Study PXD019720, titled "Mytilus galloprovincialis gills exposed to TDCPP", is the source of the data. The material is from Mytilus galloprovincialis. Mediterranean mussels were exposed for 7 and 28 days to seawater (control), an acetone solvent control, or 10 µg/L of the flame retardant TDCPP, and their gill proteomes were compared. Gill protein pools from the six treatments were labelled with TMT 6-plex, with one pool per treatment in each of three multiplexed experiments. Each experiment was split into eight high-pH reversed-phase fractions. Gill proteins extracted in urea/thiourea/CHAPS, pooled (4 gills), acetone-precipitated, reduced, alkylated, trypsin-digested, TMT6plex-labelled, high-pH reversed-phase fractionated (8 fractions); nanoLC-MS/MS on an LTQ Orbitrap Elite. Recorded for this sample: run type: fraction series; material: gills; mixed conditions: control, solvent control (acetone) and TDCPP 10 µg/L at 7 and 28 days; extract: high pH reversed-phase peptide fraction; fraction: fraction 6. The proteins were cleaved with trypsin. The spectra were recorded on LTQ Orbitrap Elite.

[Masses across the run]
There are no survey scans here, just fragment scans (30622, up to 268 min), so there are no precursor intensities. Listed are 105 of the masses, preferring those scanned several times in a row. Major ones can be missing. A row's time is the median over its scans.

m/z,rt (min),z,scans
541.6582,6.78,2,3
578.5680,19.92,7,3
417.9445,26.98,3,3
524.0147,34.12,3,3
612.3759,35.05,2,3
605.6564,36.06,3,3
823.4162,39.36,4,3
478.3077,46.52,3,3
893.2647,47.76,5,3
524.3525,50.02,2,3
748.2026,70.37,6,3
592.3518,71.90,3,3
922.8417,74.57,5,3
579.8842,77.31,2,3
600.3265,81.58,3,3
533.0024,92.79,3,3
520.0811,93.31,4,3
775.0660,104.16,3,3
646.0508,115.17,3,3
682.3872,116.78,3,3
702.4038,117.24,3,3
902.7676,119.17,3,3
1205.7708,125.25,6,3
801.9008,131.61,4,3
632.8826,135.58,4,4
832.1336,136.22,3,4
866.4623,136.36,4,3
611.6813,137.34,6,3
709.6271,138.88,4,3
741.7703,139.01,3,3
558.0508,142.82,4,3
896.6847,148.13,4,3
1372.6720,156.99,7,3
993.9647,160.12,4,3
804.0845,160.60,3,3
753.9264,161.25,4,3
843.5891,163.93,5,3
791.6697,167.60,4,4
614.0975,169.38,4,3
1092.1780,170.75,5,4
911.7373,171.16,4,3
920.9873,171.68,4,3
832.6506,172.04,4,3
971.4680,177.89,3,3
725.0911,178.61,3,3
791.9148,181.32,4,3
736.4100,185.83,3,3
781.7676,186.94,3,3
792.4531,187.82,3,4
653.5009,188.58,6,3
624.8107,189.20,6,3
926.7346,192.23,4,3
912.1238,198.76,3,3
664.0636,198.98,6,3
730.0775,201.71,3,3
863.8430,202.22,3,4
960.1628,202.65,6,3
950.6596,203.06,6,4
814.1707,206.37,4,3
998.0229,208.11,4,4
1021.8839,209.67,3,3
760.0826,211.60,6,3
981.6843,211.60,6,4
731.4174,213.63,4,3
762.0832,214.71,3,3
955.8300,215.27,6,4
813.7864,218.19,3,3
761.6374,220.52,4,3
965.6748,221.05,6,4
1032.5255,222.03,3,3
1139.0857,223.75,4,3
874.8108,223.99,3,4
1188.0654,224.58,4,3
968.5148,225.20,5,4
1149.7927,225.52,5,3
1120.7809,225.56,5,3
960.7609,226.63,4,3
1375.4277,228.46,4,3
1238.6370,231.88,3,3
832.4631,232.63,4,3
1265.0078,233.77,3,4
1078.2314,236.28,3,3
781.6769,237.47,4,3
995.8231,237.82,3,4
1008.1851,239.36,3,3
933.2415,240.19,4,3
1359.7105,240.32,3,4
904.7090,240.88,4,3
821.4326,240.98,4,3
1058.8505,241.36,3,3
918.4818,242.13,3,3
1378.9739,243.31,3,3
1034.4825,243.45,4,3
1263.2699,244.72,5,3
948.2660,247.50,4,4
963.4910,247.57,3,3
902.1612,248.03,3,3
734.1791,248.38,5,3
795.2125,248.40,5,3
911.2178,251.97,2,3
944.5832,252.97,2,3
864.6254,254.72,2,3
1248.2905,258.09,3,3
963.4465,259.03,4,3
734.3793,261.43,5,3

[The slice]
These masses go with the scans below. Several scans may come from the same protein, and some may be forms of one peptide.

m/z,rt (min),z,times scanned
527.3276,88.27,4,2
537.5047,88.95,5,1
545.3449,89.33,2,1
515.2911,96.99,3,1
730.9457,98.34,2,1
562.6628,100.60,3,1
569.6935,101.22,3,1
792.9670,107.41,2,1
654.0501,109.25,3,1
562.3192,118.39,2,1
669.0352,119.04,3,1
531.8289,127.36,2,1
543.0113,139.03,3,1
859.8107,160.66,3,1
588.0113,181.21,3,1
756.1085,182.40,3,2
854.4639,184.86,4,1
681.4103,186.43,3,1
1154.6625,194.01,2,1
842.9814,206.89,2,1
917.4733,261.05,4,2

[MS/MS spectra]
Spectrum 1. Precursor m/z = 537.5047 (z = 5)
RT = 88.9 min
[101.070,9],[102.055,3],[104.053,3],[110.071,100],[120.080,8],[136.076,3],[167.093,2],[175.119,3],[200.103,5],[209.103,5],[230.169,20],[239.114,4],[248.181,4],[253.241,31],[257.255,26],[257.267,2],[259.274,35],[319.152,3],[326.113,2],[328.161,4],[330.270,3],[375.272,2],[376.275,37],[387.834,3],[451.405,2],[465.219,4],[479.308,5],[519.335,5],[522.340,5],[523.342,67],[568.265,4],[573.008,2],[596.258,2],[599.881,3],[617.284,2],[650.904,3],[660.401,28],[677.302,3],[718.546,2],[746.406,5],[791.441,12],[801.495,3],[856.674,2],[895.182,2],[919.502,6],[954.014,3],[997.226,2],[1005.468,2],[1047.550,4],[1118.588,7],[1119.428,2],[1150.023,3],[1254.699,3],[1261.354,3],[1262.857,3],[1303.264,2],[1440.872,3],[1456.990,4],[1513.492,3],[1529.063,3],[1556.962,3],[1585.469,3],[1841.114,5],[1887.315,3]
Interpretation: (+229.16)-QK(+229.16)LELQETHAQQMHFK(+229.16) (99%)
From: Meiosis-specific nuclear structural protein 1 (MGAL_10B002829, A0A8B6FQY4)
Explained peaks: y1 (376.275), y2 (523.342), y3 (660.401), y4 (791.441), y5 (919.502), y6 (1047.550), y7 (1118.588), b4++ (479.308), b6++ (599.881), int AQ (200.103), int HA (209.103), int TH (239.114), int AQQ (328.161), int HAQQ (465.219), immonium Q (101.070), immonium E (102.055), immonium M (104.053), immonium H (110.071), immonium F (120.080), cleaved tag (230.169)

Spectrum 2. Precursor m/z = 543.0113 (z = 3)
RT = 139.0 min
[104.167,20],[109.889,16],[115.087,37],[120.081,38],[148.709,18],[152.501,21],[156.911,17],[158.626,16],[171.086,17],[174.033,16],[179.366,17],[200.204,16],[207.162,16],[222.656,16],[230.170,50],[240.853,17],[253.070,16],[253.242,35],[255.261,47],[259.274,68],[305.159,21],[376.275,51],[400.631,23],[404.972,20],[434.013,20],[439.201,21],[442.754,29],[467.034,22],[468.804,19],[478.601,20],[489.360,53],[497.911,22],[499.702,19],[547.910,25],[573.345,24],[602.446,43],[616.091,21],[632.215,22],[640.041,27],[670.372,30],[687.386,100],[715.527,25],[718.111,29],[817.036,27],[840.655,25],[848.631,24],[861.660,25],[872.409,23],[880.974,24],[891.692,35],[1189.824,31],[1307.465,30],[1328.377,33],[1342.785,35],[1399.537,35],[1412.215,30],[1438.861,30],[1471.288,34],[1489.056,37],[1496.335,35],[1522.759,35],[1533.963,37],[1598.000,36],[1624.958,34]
Interpretation: (+229.16)-LETNPQLIIK(+229.16) (99%)
From: Hypoxia up-regulated protein 1 (MGAL_10B092176A, A0A8B6D4X4)
Explained peaks: y1 (376.275), y2 (489.360), y3 (602.446), y4 (715.527), b3 (573.345), b4 (687.386), cleaved tag (230.170)

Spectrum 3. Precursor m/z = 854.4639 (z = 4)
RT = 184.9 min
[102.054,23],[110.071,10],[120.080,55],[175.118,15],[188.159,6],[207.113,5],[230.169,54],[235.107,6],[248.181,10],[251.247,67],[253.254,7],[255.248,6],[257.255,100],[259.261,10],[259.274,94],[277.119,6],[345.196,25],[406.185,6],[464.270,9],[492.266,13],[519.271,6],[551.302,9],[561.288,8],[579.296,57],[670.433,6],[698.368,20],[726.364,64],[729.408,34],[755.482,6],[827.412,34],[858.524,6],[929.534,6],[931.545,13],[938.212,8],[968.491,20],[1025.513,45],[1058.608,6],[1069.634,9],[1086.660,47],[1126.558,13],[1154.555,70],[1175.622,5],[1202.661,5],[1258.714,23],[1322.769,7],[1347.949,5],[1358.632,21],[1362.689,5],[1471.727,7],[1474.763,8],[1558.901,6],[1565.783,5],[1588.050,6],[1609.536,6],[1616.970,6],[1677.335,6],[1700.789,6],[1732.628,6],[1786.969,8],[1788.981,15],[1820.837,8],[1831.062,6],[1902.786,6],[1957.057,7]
Interpretation: (+229.16)-DFSFELGEFGLNDVK(+229.16)GDK(+229.16)PIIC(+57.02)AR (99%)
From: Protein disulfide-isomerase (MGAL_10B041861, A0A8B6G1S8)
Explained peaks: y1 (175.118), y3 (406.185), y4 (519.271), y6 (729.408), y7 (1086.660), y9 (1258.714), b1 (345.196), b2 (492.266), b3 (579.296), b4 (726.364), b6 (968.491), b7 (1025.513), b8 (1154.555), b10 (1358.632), b11 (1471.727), b13 (1700.789), y7-NH3 (1069.634), b3-H2O (561.288), a2 (464.270), a3 (551.302), a4 (698.368), a8 (1126.558), int FS-CO (207.113), int FS (235.107), int FE (277.119), immonium E (102.054), immonium F (120.080), cleaved tag (230.169)

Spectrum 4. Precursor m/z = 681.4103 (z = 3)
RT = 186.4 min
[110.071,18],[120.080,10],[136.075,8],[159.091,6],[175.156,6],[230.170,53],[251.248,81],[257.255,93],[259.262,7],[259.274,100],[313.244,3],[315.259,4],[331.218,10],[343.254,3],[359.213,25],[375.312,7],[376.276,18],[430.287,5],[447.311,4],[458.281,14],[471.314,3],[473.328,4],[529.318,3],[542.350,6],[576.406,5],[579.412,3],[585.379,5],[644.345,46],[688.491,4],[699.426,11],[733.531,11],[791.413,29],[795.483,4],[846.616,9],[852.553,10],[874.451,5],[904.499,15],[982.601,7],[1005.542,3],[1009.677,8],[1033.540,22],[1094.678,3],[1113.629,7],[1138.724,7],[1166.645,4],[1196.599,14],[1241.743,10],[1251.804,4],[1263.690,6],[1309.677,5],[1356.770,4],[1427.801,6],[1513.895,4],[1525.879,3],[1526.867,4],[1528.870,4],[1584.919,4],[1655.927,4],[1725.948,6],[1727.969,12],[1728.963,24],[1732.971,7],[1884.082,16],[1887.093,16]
Interpretation: (+229.16)-EVADFLEYLK(+229.16)K(+229.16) (99%)
From: Protein disulfide-isomerase (MGAL_10B041861, A0A8B6G1S8)
Explained peaks: y1 (376.276), y2 (733.531), y3 (846.616), y4 (1009.677), y5 (1138.724), y6 (1251.804), y8 (1513.895), b1 (359.213), b2 (458.281), b3 (529.318), b4 (644.345), b5 (791.413), b6 (904.499), b7 (1033.540), b8 (1196.599), b9 (1309.677), a1 (331.218), a2 (430.287), a7 (1005.542), immonium F (120.080), immonium Y (136.075), cleaved tag (230.170)

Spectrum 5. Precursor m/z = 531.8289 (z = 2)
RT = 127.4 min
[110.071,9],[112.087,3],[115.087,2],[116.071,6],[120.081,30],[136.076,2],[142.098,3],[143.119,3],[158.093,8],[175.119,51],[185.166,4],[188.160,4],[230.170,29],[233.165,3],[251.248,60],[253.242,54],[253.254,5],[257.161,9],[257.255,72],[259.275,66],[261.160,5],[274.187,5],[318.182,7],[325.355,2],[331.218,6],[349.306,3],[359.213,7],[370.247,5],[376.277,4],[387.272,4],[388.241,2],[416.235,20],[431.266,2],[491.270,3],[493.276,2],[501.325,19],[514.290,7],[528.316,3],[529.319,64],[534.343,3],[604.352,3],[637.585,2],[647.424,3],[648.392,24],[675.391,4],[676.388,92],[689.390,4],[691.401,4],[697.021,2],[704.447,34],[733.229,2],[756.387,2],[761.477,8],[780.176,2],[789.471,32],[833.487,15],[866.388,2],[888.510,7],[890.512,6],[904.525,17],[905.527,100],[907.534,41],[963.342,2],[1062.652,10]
Interpretation: (+229.16)-EGLFLVR (99%)
From: Tyrosine-protein kinase (MGAL_10B023883, A0A8B6DJV8)
Explained peaks: y1 (175.119), y2 (274.187), y3 (387.272), y4 (534.343), y5 (647.424), y6 (704.447), b1 (359.213), b2 (416.235), b3 (529.319), b4 (676.388), b5 (789.471), y1-NH3 (158.093), y2-NH3 (257.161), y3-NH3 (370.247), a1 (331.218), a2 (388.241), a3 (501.325), a4 (648.392), a5 (761.477), prec (1062.652), int GLF (318.182), int GLFL (431.266), immonium R-NH3 (112.087), immonium F (120.081), cleaved tag (230.170)

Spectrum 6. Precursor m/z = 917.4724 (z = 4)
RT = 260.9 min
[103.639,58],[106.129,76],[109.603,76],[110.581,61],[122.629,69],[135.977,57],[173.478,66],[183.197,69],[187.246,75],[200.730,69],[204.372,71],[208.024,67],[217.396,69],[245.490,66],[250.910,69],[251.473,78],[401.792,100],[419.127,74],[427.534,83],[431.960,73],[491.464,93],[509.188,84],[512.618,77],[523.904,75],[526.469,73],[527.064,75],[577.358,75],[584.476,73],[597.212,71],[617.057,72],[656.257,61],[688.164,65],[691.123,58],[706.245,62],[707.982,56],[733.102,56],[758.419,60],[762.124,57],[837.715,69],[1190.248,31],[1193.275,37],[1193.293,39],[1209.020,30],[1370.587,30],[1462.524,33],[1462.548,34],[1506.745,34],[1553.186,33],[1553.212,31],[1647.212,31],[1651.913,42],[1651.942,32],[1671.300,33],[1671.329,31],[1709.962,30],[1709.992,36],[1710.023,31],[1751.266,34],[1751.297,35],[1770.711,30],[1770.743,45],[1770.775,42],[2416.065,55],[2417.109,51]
Interpretation: not identified

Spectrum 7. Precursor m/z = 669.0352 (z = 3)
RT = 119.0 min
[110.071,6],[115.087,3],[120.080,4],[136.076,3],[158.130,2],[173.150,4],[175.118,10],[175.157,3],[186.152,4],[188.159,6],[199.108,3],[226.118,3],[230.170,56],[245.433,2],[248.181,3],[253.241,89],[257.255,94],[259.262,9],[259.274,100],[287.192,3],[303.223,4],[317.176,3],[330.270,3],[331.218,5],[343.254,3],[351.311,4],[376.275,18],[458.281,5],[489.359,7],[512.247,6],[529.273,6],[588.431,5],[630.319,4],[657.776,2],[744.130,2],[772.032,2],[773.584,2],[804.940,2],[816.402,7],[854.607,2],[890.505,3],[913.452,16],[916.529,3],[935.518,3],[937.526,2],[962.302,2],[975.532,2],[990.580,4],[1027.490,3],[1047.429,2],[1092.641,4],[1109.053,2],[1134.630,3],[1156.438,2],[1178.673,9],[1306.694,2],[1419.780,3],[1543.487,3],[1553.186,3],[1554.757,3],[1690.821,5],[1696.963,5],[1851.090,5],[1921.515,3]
Interpretation: (+229.16)-LDK(+229.16)YNPWTPQER (90%)
From: beta-N-acetylhexosaminidase (MGAL_10B042434, A0A8B6CZ54)
Explained peaks: y1 (175.118), y4 (529.273), y5 (630.319), y6 (816.402), y7 (913.452), y8 (1027.490), b1 (343.254), b2 (458.281), b5 (1092.641), y4-NH3 (512.247), immonium Y (136.076), cleaved tag (230.170)

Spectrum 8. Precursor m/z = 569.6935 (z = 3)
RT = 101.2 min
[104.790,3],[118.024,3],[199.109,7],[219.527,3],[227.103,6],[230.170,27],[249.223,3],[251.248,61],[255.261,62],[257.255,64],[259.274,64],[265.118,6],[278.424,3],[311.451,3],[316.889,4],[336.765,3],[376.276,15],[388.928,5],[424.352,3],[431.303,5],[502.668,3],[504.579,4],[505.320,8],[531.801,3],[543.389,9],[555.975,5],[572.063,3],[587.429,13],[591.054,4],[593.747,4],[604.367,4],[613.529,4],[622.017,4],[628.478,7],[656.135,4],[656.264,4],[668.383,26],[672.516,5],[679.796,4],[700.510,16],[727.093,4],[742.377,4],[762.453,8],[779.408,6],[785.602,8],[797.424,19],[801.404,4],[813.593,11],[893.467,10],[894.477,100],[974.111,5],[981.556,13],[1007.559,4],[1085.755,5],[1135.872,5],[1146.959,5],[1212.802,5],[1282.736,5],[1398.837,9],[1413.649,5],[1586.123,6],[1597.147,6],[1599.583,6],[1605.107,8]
Interpretation: (+229.16)-K(+229.16)LIPEYEK(+229.16) (99%)
From: Protein disulfide-isomerase (MGAL_10B041861, A0A8B6G1S8)
Explained peaks: y1 (376.276), y2 (505.320), y3 (668.383), y4 (797.424), y5 (894.477), y6 (1007.559), b1 (587.429), b2 (700.510), b3 (813.593), y4-H2O (779.408), a2 (672.516), a3 (785.602), cleaved tag (230.170)

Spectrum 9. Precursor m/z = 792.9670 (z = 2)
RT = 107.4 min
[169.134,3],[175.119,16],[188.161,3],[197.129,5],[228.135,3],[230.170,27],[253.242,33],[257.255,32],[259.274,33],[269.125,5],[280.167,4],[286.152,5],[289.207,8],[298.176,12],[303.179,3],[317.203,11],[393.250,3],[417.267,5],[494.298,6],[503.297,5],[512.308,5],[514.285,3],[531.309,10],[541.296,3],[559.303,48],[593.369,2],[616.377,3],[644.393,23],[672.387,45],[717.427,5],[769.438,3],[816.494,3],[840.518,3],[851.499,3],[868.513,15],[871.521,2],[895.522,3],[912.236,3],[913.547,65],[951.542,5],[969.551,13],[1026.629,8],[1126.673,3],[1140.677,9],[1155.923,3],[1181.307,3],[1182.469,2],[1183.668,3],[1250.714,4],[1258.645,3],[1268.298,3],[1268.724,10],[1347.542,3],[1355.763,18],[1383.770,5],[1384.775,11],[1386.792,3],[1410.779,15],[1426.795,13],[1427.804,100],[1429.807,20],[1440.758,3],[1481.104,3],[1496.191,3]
Interpretation: (+229.16)-SQNIPVTITVQR (99%)
From: Protocadherin Fat 4 (MGAL_10B068602, A0A8B6FW24)
Explained peaks: y1 (175.119), y2 (303.179), y4 (503.297), y5 (616.377), y6 (717.427), y7 (816.494), y8 (913.547), y9 (1026.629), y10 (1140.677), y11 (1268.724), b1 (317.203), b3 (559.303), b4 (672.387), b5 (769.438), b6 (868.513), b7 (969.551), y2-NH3 (286.152), y11-H2O (1250.714), b3-H2O (541.296), b7-H2O (951.542), a1 (289.207), a2 (417.267), a3 (531.309), a4 (644.393), a6 (840.518), int PV-CO (169.134), int PV (197.129), int NI (228.135), int PVT-H2O (280.167), int PVT (298.176), int PVTIT (512.308), cleaved tag (230.170)

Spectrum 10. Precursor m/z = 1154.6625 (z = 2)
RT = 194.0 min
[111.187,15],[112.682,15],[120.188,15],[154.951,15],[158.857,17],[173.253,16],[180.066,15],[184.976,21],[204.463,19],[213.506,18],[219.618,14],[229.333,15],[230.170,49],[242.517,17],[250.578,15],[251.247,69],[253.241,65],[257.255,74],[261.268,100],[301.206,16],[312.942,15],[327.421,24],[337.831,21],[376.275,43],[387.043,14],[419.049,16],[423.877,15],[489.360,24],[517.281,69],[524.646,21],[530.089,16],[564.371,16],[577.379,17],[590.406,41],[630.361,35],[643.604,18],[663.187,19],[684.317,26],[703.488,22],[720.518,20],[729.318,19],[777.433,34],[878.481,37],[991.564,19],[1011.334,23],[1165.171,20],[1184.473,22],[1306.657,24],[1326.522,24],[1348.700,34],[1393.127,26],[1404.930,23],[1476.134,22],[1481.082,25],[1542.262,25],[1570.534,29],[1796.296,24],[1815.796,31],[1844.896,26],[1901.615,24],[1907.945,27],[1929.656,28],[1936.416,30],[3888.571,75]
Interpretation: (+229.16)-ATDLFTINQDSGIITLK(+229.16) (99%)
From: Protocadherin Fat 4 (MGAL_10B068602, A0A8B6FW24)
Explained peaks: y1 (376.275), y2 (489.360), y3 (590.406), y4 (703.488), b1 (301.206), b3 (517.281), b4 (630.361), b5 (777.433), b6 (878.481), b7 (991.564), b10 (1348.700), cleaved tag (230.170)

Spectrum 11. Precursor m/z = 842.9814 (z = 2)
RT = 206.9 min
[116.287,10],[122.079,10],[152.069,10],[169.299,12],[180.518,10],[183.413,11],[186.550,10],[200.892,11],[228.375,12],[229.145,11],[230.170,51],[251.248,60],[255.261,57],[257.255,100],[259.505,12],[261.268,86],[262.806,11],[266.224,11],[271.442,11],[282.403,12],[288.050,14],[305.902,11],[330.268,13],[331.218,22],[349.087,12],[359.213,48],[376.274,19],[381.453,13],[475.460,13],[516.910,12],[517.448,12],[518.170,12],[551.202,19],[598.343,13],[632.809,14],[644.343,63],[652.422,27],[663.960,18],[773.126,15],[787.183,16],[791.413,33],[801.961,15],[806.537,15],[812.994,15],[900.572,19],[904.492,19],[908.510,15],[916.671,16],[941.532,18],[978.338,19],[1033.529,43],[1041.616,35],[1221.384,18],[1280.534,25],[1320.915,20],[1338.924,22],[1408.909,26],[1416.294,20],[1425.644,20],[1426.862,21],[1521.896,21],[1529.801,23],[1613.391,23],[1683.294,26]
Relative to scan 4, this peptide measures about 357.26 Da lighter. Recurring here: that scan's b1, b4, b5, b6, b7 and y1. Moved by the same mass: that scan's y4 to 652.422 (y3 here).
Interpretation: (+229.16)-EVADFLEYLK(+229.16) (98%)
From: Protein disulfide-isomerase (MGAL_10B041861, A0A8B6G1S8)
Explained peaks: y1 (376.274), y3 (652.422), y6 (1041.616), b1 (359.213), b4 (644.343), b5 (791.413), b6 (904.492), b7 (1033.529), a1 (331.218), cleaved tag (230.170)

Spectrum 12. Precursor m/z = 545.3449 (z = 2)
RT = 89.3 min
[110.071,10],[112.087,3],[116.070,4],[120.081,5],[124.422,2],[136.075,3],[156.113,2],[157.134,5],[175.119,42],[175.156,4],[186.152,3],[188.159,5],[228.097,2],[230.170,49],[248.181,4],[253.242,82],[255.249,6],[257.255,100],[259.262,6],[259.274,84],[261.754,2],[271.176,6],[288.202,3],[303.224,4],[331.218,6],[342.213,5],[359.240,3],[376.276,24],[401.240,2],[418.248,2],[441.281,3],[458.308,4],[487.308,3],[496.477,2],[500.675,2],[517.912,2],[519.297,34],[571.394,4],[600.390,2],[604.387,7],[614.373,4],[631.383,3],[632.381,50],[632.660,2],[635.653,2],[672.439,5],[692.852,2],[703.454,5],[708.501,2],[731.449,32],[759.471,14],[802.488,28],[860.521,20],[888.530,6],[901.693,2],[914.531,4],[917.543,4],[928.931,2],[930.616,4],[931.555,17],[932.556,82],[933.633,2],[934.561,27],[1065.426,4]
Interpretation: (+229.16)-TSTIVALR (99%)
From: Hypoxia up-regulated protein 1 (MGAL_10B092176A, A0A8B6D4X4)
Explained peaks: y1 (175.119), y2 (288.202), y3 (359.240), y4 (458.308), y5 (571.394), y6 (672.439), y7 (759.471), b1 (331.218), b2 (418.248), b3 (519.297), b4 (632.381), b5 (731.449), b6 (802.488), y2-NH3 (271.176), y3-NH3 (342.213), y4-NH3 (441.281), b4-H2O (614.373), a1 (303.224), a4 (604.387), a5 (703.454), int STIV (401.240), immonium R-NH3 (112.087), cleaved tag (230.170)

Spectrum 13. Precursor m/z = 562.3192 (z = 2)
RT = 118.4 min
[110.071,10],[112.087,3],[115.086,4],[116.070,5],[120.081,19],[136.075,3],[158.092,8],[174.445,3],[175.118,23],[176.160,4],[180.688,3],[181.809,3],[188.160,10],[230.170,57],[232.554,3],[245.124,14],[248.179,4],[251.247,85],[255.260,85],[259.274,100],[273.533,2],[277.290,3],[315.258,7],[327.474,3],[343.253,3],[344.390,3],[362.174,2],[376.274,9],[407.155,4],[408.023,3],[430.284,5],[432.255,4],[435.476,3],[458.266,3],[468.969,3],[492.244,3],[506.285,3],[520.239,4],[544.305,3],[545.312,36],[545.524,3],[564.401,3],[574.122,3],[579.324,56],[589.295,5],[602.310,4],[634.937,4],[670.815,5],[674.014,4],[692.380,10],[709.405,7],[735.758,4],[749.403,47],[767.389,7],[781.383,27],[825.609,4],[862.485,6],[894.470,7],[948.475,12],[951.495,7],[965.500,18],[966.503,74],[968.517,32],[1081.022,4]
Interpretation: (+229.16)-ISDFGLSR (99%)
From: Tyrosine-protein kinase (MGAL_10B023883, A0A8B6DJV8)
Explained peaks: y1 (175.118), y4 (432.255), y5 (579.324), y7 (781.383), b1 (343.253), b2 (430.284), b3 (545.312), b4 (692.380), b5 (749.403), b6 (862.485), y1-NH3 (158.092), y2-NH3 (245.124), a1 (315.258), int SDFG (407.155), immonium R-NH3 (112.087), immonium F (120.081), cleaved tag (230.170)

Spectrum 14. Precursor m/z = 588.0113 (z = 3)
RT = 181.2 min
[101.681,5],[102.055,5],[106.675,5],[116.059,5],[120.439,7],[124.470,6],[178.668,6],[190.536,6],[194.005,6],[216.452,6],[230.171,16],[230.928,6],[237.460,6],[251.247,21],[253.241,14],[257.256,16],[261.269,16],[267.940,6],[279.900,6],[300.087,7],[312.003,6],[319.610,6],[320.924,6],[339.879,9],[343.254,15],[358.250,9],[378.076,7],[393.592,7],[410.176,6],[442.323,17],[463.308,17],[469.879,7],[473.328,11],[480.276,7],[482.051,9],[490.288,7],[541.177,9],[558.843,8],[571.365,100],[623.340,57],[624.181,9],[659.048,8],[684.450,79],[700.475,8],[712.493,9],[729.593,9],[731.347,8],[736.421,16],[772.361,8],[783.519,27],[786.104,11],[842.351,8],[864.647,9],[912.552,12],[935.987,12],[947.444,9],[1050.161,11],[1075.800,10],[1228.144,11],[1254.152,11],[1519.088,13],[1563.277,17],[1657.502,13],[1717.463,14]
Interpretation: (+229.16)-LVEIVENLC(+57.02)SK(+229.16) (99%)
From: EGF-like domain-containing protein (MGAL_10B091762, A0A8B6FPC9)
Explained peaks: y2 (463.308), y3 (623.340), y4 (736.421), b1 (343.254), b2 (442.323), b3 (571.365), b4 (684.450), b5 (783.519), b6 (912.552), immonium E (102.055), cleaved tag (230.171)

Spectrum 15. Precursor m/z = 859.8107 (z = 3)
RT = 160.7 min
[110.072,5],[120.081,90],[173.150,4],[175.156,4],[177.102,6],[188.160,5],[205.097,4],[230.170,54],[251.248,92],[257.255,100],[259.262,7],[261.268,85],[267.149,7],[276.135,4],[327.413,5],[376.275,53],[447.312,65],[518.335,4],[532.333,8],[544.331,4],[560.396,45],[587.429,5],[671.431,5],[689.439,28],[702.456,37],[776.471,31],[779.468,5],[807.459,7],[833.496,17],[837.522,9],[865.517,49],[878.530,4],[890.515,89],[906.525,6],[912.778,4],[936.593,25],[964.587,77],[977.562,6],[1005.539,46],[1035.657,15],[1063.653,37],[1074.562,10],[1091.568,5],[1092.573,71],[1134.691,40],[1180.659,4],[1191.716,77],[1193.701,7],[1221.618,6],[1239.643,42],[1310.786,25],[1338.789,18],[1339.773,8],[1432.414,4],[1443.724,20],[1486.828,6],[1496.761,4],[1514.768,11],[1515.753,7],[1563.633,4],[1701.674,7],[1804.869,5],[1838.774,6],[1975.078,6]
Interpretation: (+229.16)-K(+229.16)DYVVAGFFSDGGSELAK(+229.16) (99%)
From: Protein disulfide-isomerase (MGAL_10B041861, A0A8B6G1S8)
Explained peaks: y1 (376.275), y2 (447.312), y3 (560.396), y4 (689.439), y5 (776.471), y6 (833.496), y7 (890.515), y8 (1005.539), y9 (1092.573), y10 (1239.643), y12 (1443.724), y13 (1514.768), b1 (587.429), b2 (702.456), b3 (865.517), b4 (964.587), b5 (1063.653), b5++ (532.333), b6 (1134.691), b7 (1191.716), b8 (1338.789), y4-H2O (671.431), y9-H2O (1074.562), y13-H2O (1496.761), a3 (837.522), a4 (936.593), a5 (1035.657), a8 (1310.786), int GF-CO (177.102), int GF (205.097), int AGF (276.135), immonium F (120.081), cleaved tag (230.170)

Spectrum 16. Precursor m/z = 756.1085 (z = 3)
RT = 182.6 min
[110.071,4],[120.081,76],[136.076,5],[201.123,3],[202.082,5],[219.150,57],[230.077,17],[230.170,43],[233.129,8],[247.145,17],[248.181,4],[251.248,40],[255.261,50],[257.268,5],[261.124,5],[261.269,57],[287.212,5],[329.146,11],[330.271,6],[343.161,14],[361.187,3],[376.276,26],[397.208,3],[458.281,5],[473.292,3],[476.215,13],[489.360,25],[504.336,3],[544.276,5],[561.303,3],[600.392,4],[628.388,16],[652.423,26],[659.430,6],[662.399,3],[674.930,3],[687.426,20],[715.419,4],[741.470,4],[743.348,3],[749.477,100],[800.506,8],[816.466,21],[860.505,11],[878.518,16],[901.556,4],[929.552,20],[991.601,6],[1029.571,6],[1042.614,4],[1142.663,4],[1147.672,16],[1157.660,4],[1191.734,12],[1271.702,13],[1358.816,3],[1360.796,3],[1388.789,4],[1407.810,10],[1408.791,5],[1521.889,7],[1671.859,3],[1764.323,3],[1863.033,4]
Interpretation: FVNDLLTDK(+229.16)LEPYLK(+229.16) (99%)
From: Protein disulfide-isomerase (MGAL_10B041861, A0A8B6G1S8)
Explained peaks: y1 (376.276), y2 (489.360), y3 (652.423), y4 (749.477), y5 (878.518), y6 (991.601), y7++ (674.930), b2 (247.145), b3 (361.187), b4 (476.215), b10 (1388.789), y5-H2O (860.505), a2 (219.150), a10 (1360.796), int ND-CO (202.082), int ND (230.077), int PY-CO (233.129), int PY (261.124), int VND (329.146), int NDL (343.161), int DK(+229.16) (473.292), int K(+229.16)LE (600.392), int LTDK(+229.16) (687.426), int DK(+229.16)LE (715.419), immonium F (120.081), immonium Y (136.076), cleaved tag (230.170)

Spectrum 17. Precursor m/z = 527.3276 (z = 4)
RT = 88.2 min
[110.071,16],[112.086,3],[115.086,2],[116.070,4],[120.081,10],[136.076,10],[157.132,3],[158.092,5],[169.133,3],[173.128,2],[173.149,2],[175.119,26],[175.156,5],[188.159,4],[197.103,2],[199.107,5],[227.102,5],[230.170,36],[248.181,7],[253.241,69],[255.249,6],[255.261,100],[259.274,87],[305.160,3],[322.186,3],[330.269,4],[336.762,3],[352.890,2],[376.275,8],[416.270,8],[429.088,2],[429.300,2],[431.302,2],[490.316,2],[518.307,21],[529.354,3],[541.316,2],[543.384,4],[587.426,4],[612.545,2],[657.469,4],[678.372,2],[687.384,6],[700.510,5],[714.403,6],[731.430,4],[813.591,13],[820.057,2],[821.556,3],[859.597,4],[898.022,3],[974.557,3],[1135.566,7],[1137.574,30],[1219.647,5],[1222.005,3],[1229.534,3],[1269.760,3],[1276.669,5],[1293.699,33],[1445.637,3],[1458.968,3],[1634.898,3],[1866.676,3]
Relative to scan 8, the neutral mass is about 399.22 Da heavier. The peaks in common include that scan's b1, b2 and b3. Moved by the same mass: scan 8's y5 to 1293.699 (y9 here).
Interpretation: (+229.16)-K(+229.16)LIPEYEK(+229.16)AATR (90%)
From: Protein disulfide-isomerase (MGAL_10B041861, A0A8B6G1S8)
Explained peaks: y1 (175.119), y9 (1293.699), b1 (587.426), b2 (700.510), b3 (813.591), y1-NH3 (158.092), y9-NH3 (1276.669), immonium R-NH3 (112.086), immonium Y (136.076), cleaved tag (230.170)

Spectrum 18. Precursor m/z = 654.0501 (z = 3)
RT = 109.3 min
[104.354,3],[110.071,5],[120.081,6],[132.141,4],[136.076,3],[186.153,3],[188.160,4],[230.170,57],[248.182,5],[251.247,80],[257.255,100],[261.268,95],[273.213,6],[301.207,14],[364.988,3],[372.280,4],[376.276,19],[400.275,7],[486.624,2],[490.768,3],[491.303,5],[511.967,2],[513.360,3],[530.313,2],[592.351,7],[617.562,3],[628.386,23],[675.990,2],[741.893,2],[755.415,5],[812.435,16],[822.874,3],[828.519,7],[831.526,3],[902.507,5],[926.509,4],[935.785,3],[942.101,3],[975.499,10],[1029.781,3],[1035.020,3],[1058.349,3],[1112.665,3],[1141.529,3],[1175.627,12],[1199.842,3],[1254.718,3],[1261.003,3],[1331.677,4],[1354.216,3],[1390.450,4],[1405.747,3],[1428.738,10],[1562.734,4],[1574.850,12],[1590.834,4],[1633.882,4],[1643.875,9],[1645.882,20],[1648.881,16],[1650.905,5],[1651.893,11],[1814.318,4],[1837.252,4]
Interpretation: (+229.16)-AVLDK(+229.16)YGYTDK(+229.16) (99%)
From: Protein disulfide-isomerase (MGAL_10B041861, A0A8B6G1S8)
Explained peaks: y1 (376.276), y2 (491.303), y3 (592.351), y4 (755.415), y5 (812.435), y6 (975.499), b1 (301.207), b2 (400.275), b3 (513.360), b4 (628.386), a1 (273.213), a2 (372.280), immonium Y (136.076), cleaved tag (230.170)

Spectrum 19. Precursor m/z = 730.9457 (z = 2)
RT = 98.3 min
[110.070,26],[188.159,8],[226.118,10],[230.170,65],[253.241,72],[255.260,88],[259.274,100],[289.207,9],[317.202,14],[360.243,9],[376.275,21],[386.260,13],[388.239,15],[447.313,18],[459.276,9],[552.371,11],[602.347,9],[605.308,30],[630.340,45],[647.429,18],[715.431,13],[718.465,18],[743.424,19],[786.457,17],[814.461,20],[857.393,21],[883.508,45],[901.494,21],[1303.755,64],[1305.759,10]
Interpretation: (+229.16)-SAAGNIASIAK(+229.16) (99%)
From: Late endosomal/lysosomal adaptor and MAPK and MTOR activator 5 (MGAL_10B063120, A0A8B6C688)
Explained peaks: y1 (376.275), y2 (447.313), y4 (647.429), y5 (718.465), b1 (317.202), b2 (388.239), b3 (459.276), b5 (630.340), b6 (743.424), b7 (814.461), b8 (901.494), a1 (289.207), a2 (360.243), a5 (602.347), a6 (715.431), cleaved tag (230.170)

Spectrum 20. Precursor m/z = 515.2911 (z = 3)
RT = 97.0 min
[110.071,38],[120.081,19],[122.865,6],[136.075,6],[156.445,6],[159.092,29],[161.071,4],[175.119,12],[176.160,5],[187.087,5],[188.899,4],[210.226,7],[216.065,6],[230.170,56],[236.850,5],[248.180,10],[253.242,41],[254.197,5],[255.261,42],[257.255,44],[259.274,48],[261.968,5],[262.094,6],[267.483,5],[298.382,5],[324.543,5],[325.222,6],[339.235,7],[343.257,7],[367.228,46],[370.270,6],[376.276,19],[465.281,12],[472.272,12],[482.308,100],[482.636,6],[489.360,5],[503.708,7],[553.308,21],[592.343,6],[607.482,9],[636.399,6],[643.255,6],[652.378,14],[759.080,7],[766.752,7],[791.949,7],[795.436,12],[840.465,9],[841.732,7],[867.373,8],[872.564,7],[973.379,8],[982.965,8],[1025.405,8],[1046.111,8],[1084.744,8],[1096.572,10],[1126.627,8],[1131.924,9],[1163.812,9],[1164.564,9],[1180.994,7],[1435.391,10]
Interpretation: (+229.16)-HWVPPTDPPLR (98%)
From: Uncharacterized protein (MGAL_10B047110, A0A8B6GI71)
Explained peaks: y1 (175.119), y4 (482.308), y7 (795.436), b1 (367.228), b2 (553.308), b3 (652.378), y4-NH3 (465.281), a1 (339.235), immonium H (110.071), immonium W (159.092), cleaved tag (230.170)

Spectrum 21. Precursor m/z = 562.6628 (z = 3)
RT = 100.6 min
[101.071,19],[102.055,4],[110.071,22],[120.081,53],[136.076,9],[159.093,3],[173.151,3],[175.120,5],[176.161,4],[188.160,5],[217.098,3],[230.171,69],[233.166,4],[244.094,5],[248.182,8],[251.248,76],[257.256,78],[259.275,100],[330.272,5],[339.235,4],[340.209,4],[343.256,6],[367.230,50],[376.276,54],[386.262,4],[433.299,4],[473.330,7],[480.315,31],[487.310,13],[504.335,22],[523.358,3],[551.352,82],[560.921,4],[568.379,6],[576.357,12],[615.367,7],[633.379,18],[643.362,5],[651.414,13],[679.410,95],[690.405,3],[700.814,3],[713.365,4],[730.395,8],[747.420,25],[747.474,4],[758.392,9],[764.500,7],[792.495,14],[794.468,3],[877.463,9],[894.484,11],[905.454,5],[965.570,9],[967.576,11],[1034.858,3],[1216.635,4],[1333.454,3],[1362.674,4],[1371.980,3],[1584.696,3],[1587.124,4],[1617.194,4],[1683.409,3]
Interpretation: (+229.16)-HLAQIFNEQK(+229.16) (99%)
From: Hypoxia up-regulated protein 1 (MGAL_10B092176A, A0A8B6D4X4)
Explained peaks: y1 (376.276), y2 (504.335), y3 (633.379), y4 (747.420), y5 (894.484), b1 (367.230), b2 (480.315), b3 (551.352), b4 (679.410), b4++ (340.209), b5 (792.495), y2-NH3 (487.310), y3-H2O (615.367), y4-NH3 (730.395), y5-NH3 (877.463), a1 (339.235), a3 (523.358), a4 (651.414), a5 (764.500), int NE (244.094), immonium Q (101.071), immonium E (102.055), immonium H (110.071), immonium F (120.081), cleaved tag (230.171)

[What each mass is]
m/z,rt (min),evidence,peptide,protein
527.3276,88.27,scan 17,(+229.16)-K(+229.16)LIPEYEK(+229.16)AATR,Protein disulfide-isomerase (A0A8B6G1S8)
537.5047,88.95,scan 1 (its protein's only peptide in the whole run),(+229.16)-QK(+229.16)LELQETHAQQMHFK(+229.16),Meiosis-specific nuclear structural protein 1 (A0A8B6FQY4) (rests on one peptide)
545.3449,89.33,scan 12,(+229.16)-TSTIVALR,Hypoxia up-regulated protein 1 (A0A8B6D4X4)
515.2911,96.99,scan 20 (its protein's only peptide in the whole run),(+229.16)-HWVPPTDPPLR,Uncharacterized protein (A0A8B6GI71) (rests on one peptide)
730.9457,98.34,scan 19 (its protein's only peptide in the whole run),(+229.16)-SAAGNIASIAK(+229.16),Late endosomal/lysosomal adaptor and MAPK and MTOR activator 5 (A0A8B6C688) (rests on one peptide)
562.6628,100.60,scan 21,(+229.16)-HLAQIFNEQK(+229.16),Hypoxia up-regulated protein 1 (A0A8B6D4X4)
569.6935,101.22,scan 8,(+229.16)-K(+229.16)LIPEYEK(+229.16),Protein disulfide-isomerase (A0A8B6G1S8)
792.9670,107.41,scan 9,(+229.16)-SQNIPVTITVQR,Protocadherin Fat 4 (A0A8B6FW24)
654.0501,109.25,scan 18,(+229.16)-AVLDK(+229.16)YGYTDK(+229.16),Protein disulfide-isomerase (A0A8B6G1S8)
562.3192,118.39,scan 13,(+229.16)-ISDFGLSR,Tyrosine-protein kinase (A0A8B6DJV8)
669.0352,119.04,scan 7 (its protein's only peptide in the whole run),(+229.16)-LDK(+229.16)YNPWTPQER,beta-N-acetylhexosaminidase (A0A8B6CZ54) (rests on one peptide)
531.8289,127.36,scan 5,(+229.16)-EGLFLVR,Tyrosine-protein kinase (A0A8B6DJV8)
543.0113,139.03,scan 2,(+229.16)-LETNPQLIIK(+229.16),Hypoxia up-regulated protein 1 (A0A8B6D4X4)
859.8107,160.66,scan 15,(+229.16)-K(+229.16)DYVVAGFFSDGGSELAK(+229.16),Protein disulfide-isomerase (A0A8B6G1S8)
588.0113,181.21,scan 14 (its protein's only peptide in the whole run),(+229.16)-LVEIVENLC(+57.02)SK(+229.16),EGF-like domain-containing protein (A0A8B6FPC9) (rests on one peptide)
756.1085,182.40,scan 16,FVNDLLTDK(+229.16)LEPYLK(+229.16),Protein disulfide-isomerase (A0A8B6G1S8)
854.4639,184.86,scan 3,(+229.16)-DFSFELGEFGLNDVK(+229.16)GDK(+229.16)PIIC(+57.02)AR,Protein disulfide-isomerase (A0A8B6G1S8)
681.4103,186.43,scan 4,(+229.16)-EVADFLEYLK(+229.16)K(+229.16),Protein disulfide-isomerase (A0A8B6G1S8)
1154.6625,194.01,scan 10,(+229.16)-ATDLFTINQDSGIITLK(+229.16),Protocadherin Fat 4 (A0A8B6FW24)
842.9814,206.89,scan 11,(+229.16)-EVADFLEYLK(+229.16),Protein disulfide-isomerase (A0A8B6G1S8)
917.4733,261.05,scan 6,unassigned,-

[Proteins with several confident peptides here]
- Scans 2, 12 and 21: 3 peptides of Hypoxia up-regulated protein 1 (MGAL_10B092176A, A0A8B6D4X4). These scans cover residues 58-65, 246-255 and 275-284 of its 593 residues.
- Scans 3, 4, 8, 11, 15, 16, 17 and 18: 8 peptides of Protein disulfide-isomerase (MGAL_10B041861, A0A8B6G1S8). These scans cover residues 51-62, 144-161, 183-193, 294-317, 338-352 and 458-468 of its 492 residues.
- Scans 5 and 13: 2 peptides of Tyrosine-protein kinase (MGAL_10B023883, A0A8B6DJV8). These scans cover residues 53-59 and 370-377 of its 511 residues.
- Scans 9 and 10: 2 peptides of Protocadherin Fat 4 (MGAL_10B068602, A0A8B6FW24). These scans cover residues 85-101 and 776-787 of its 866 residues.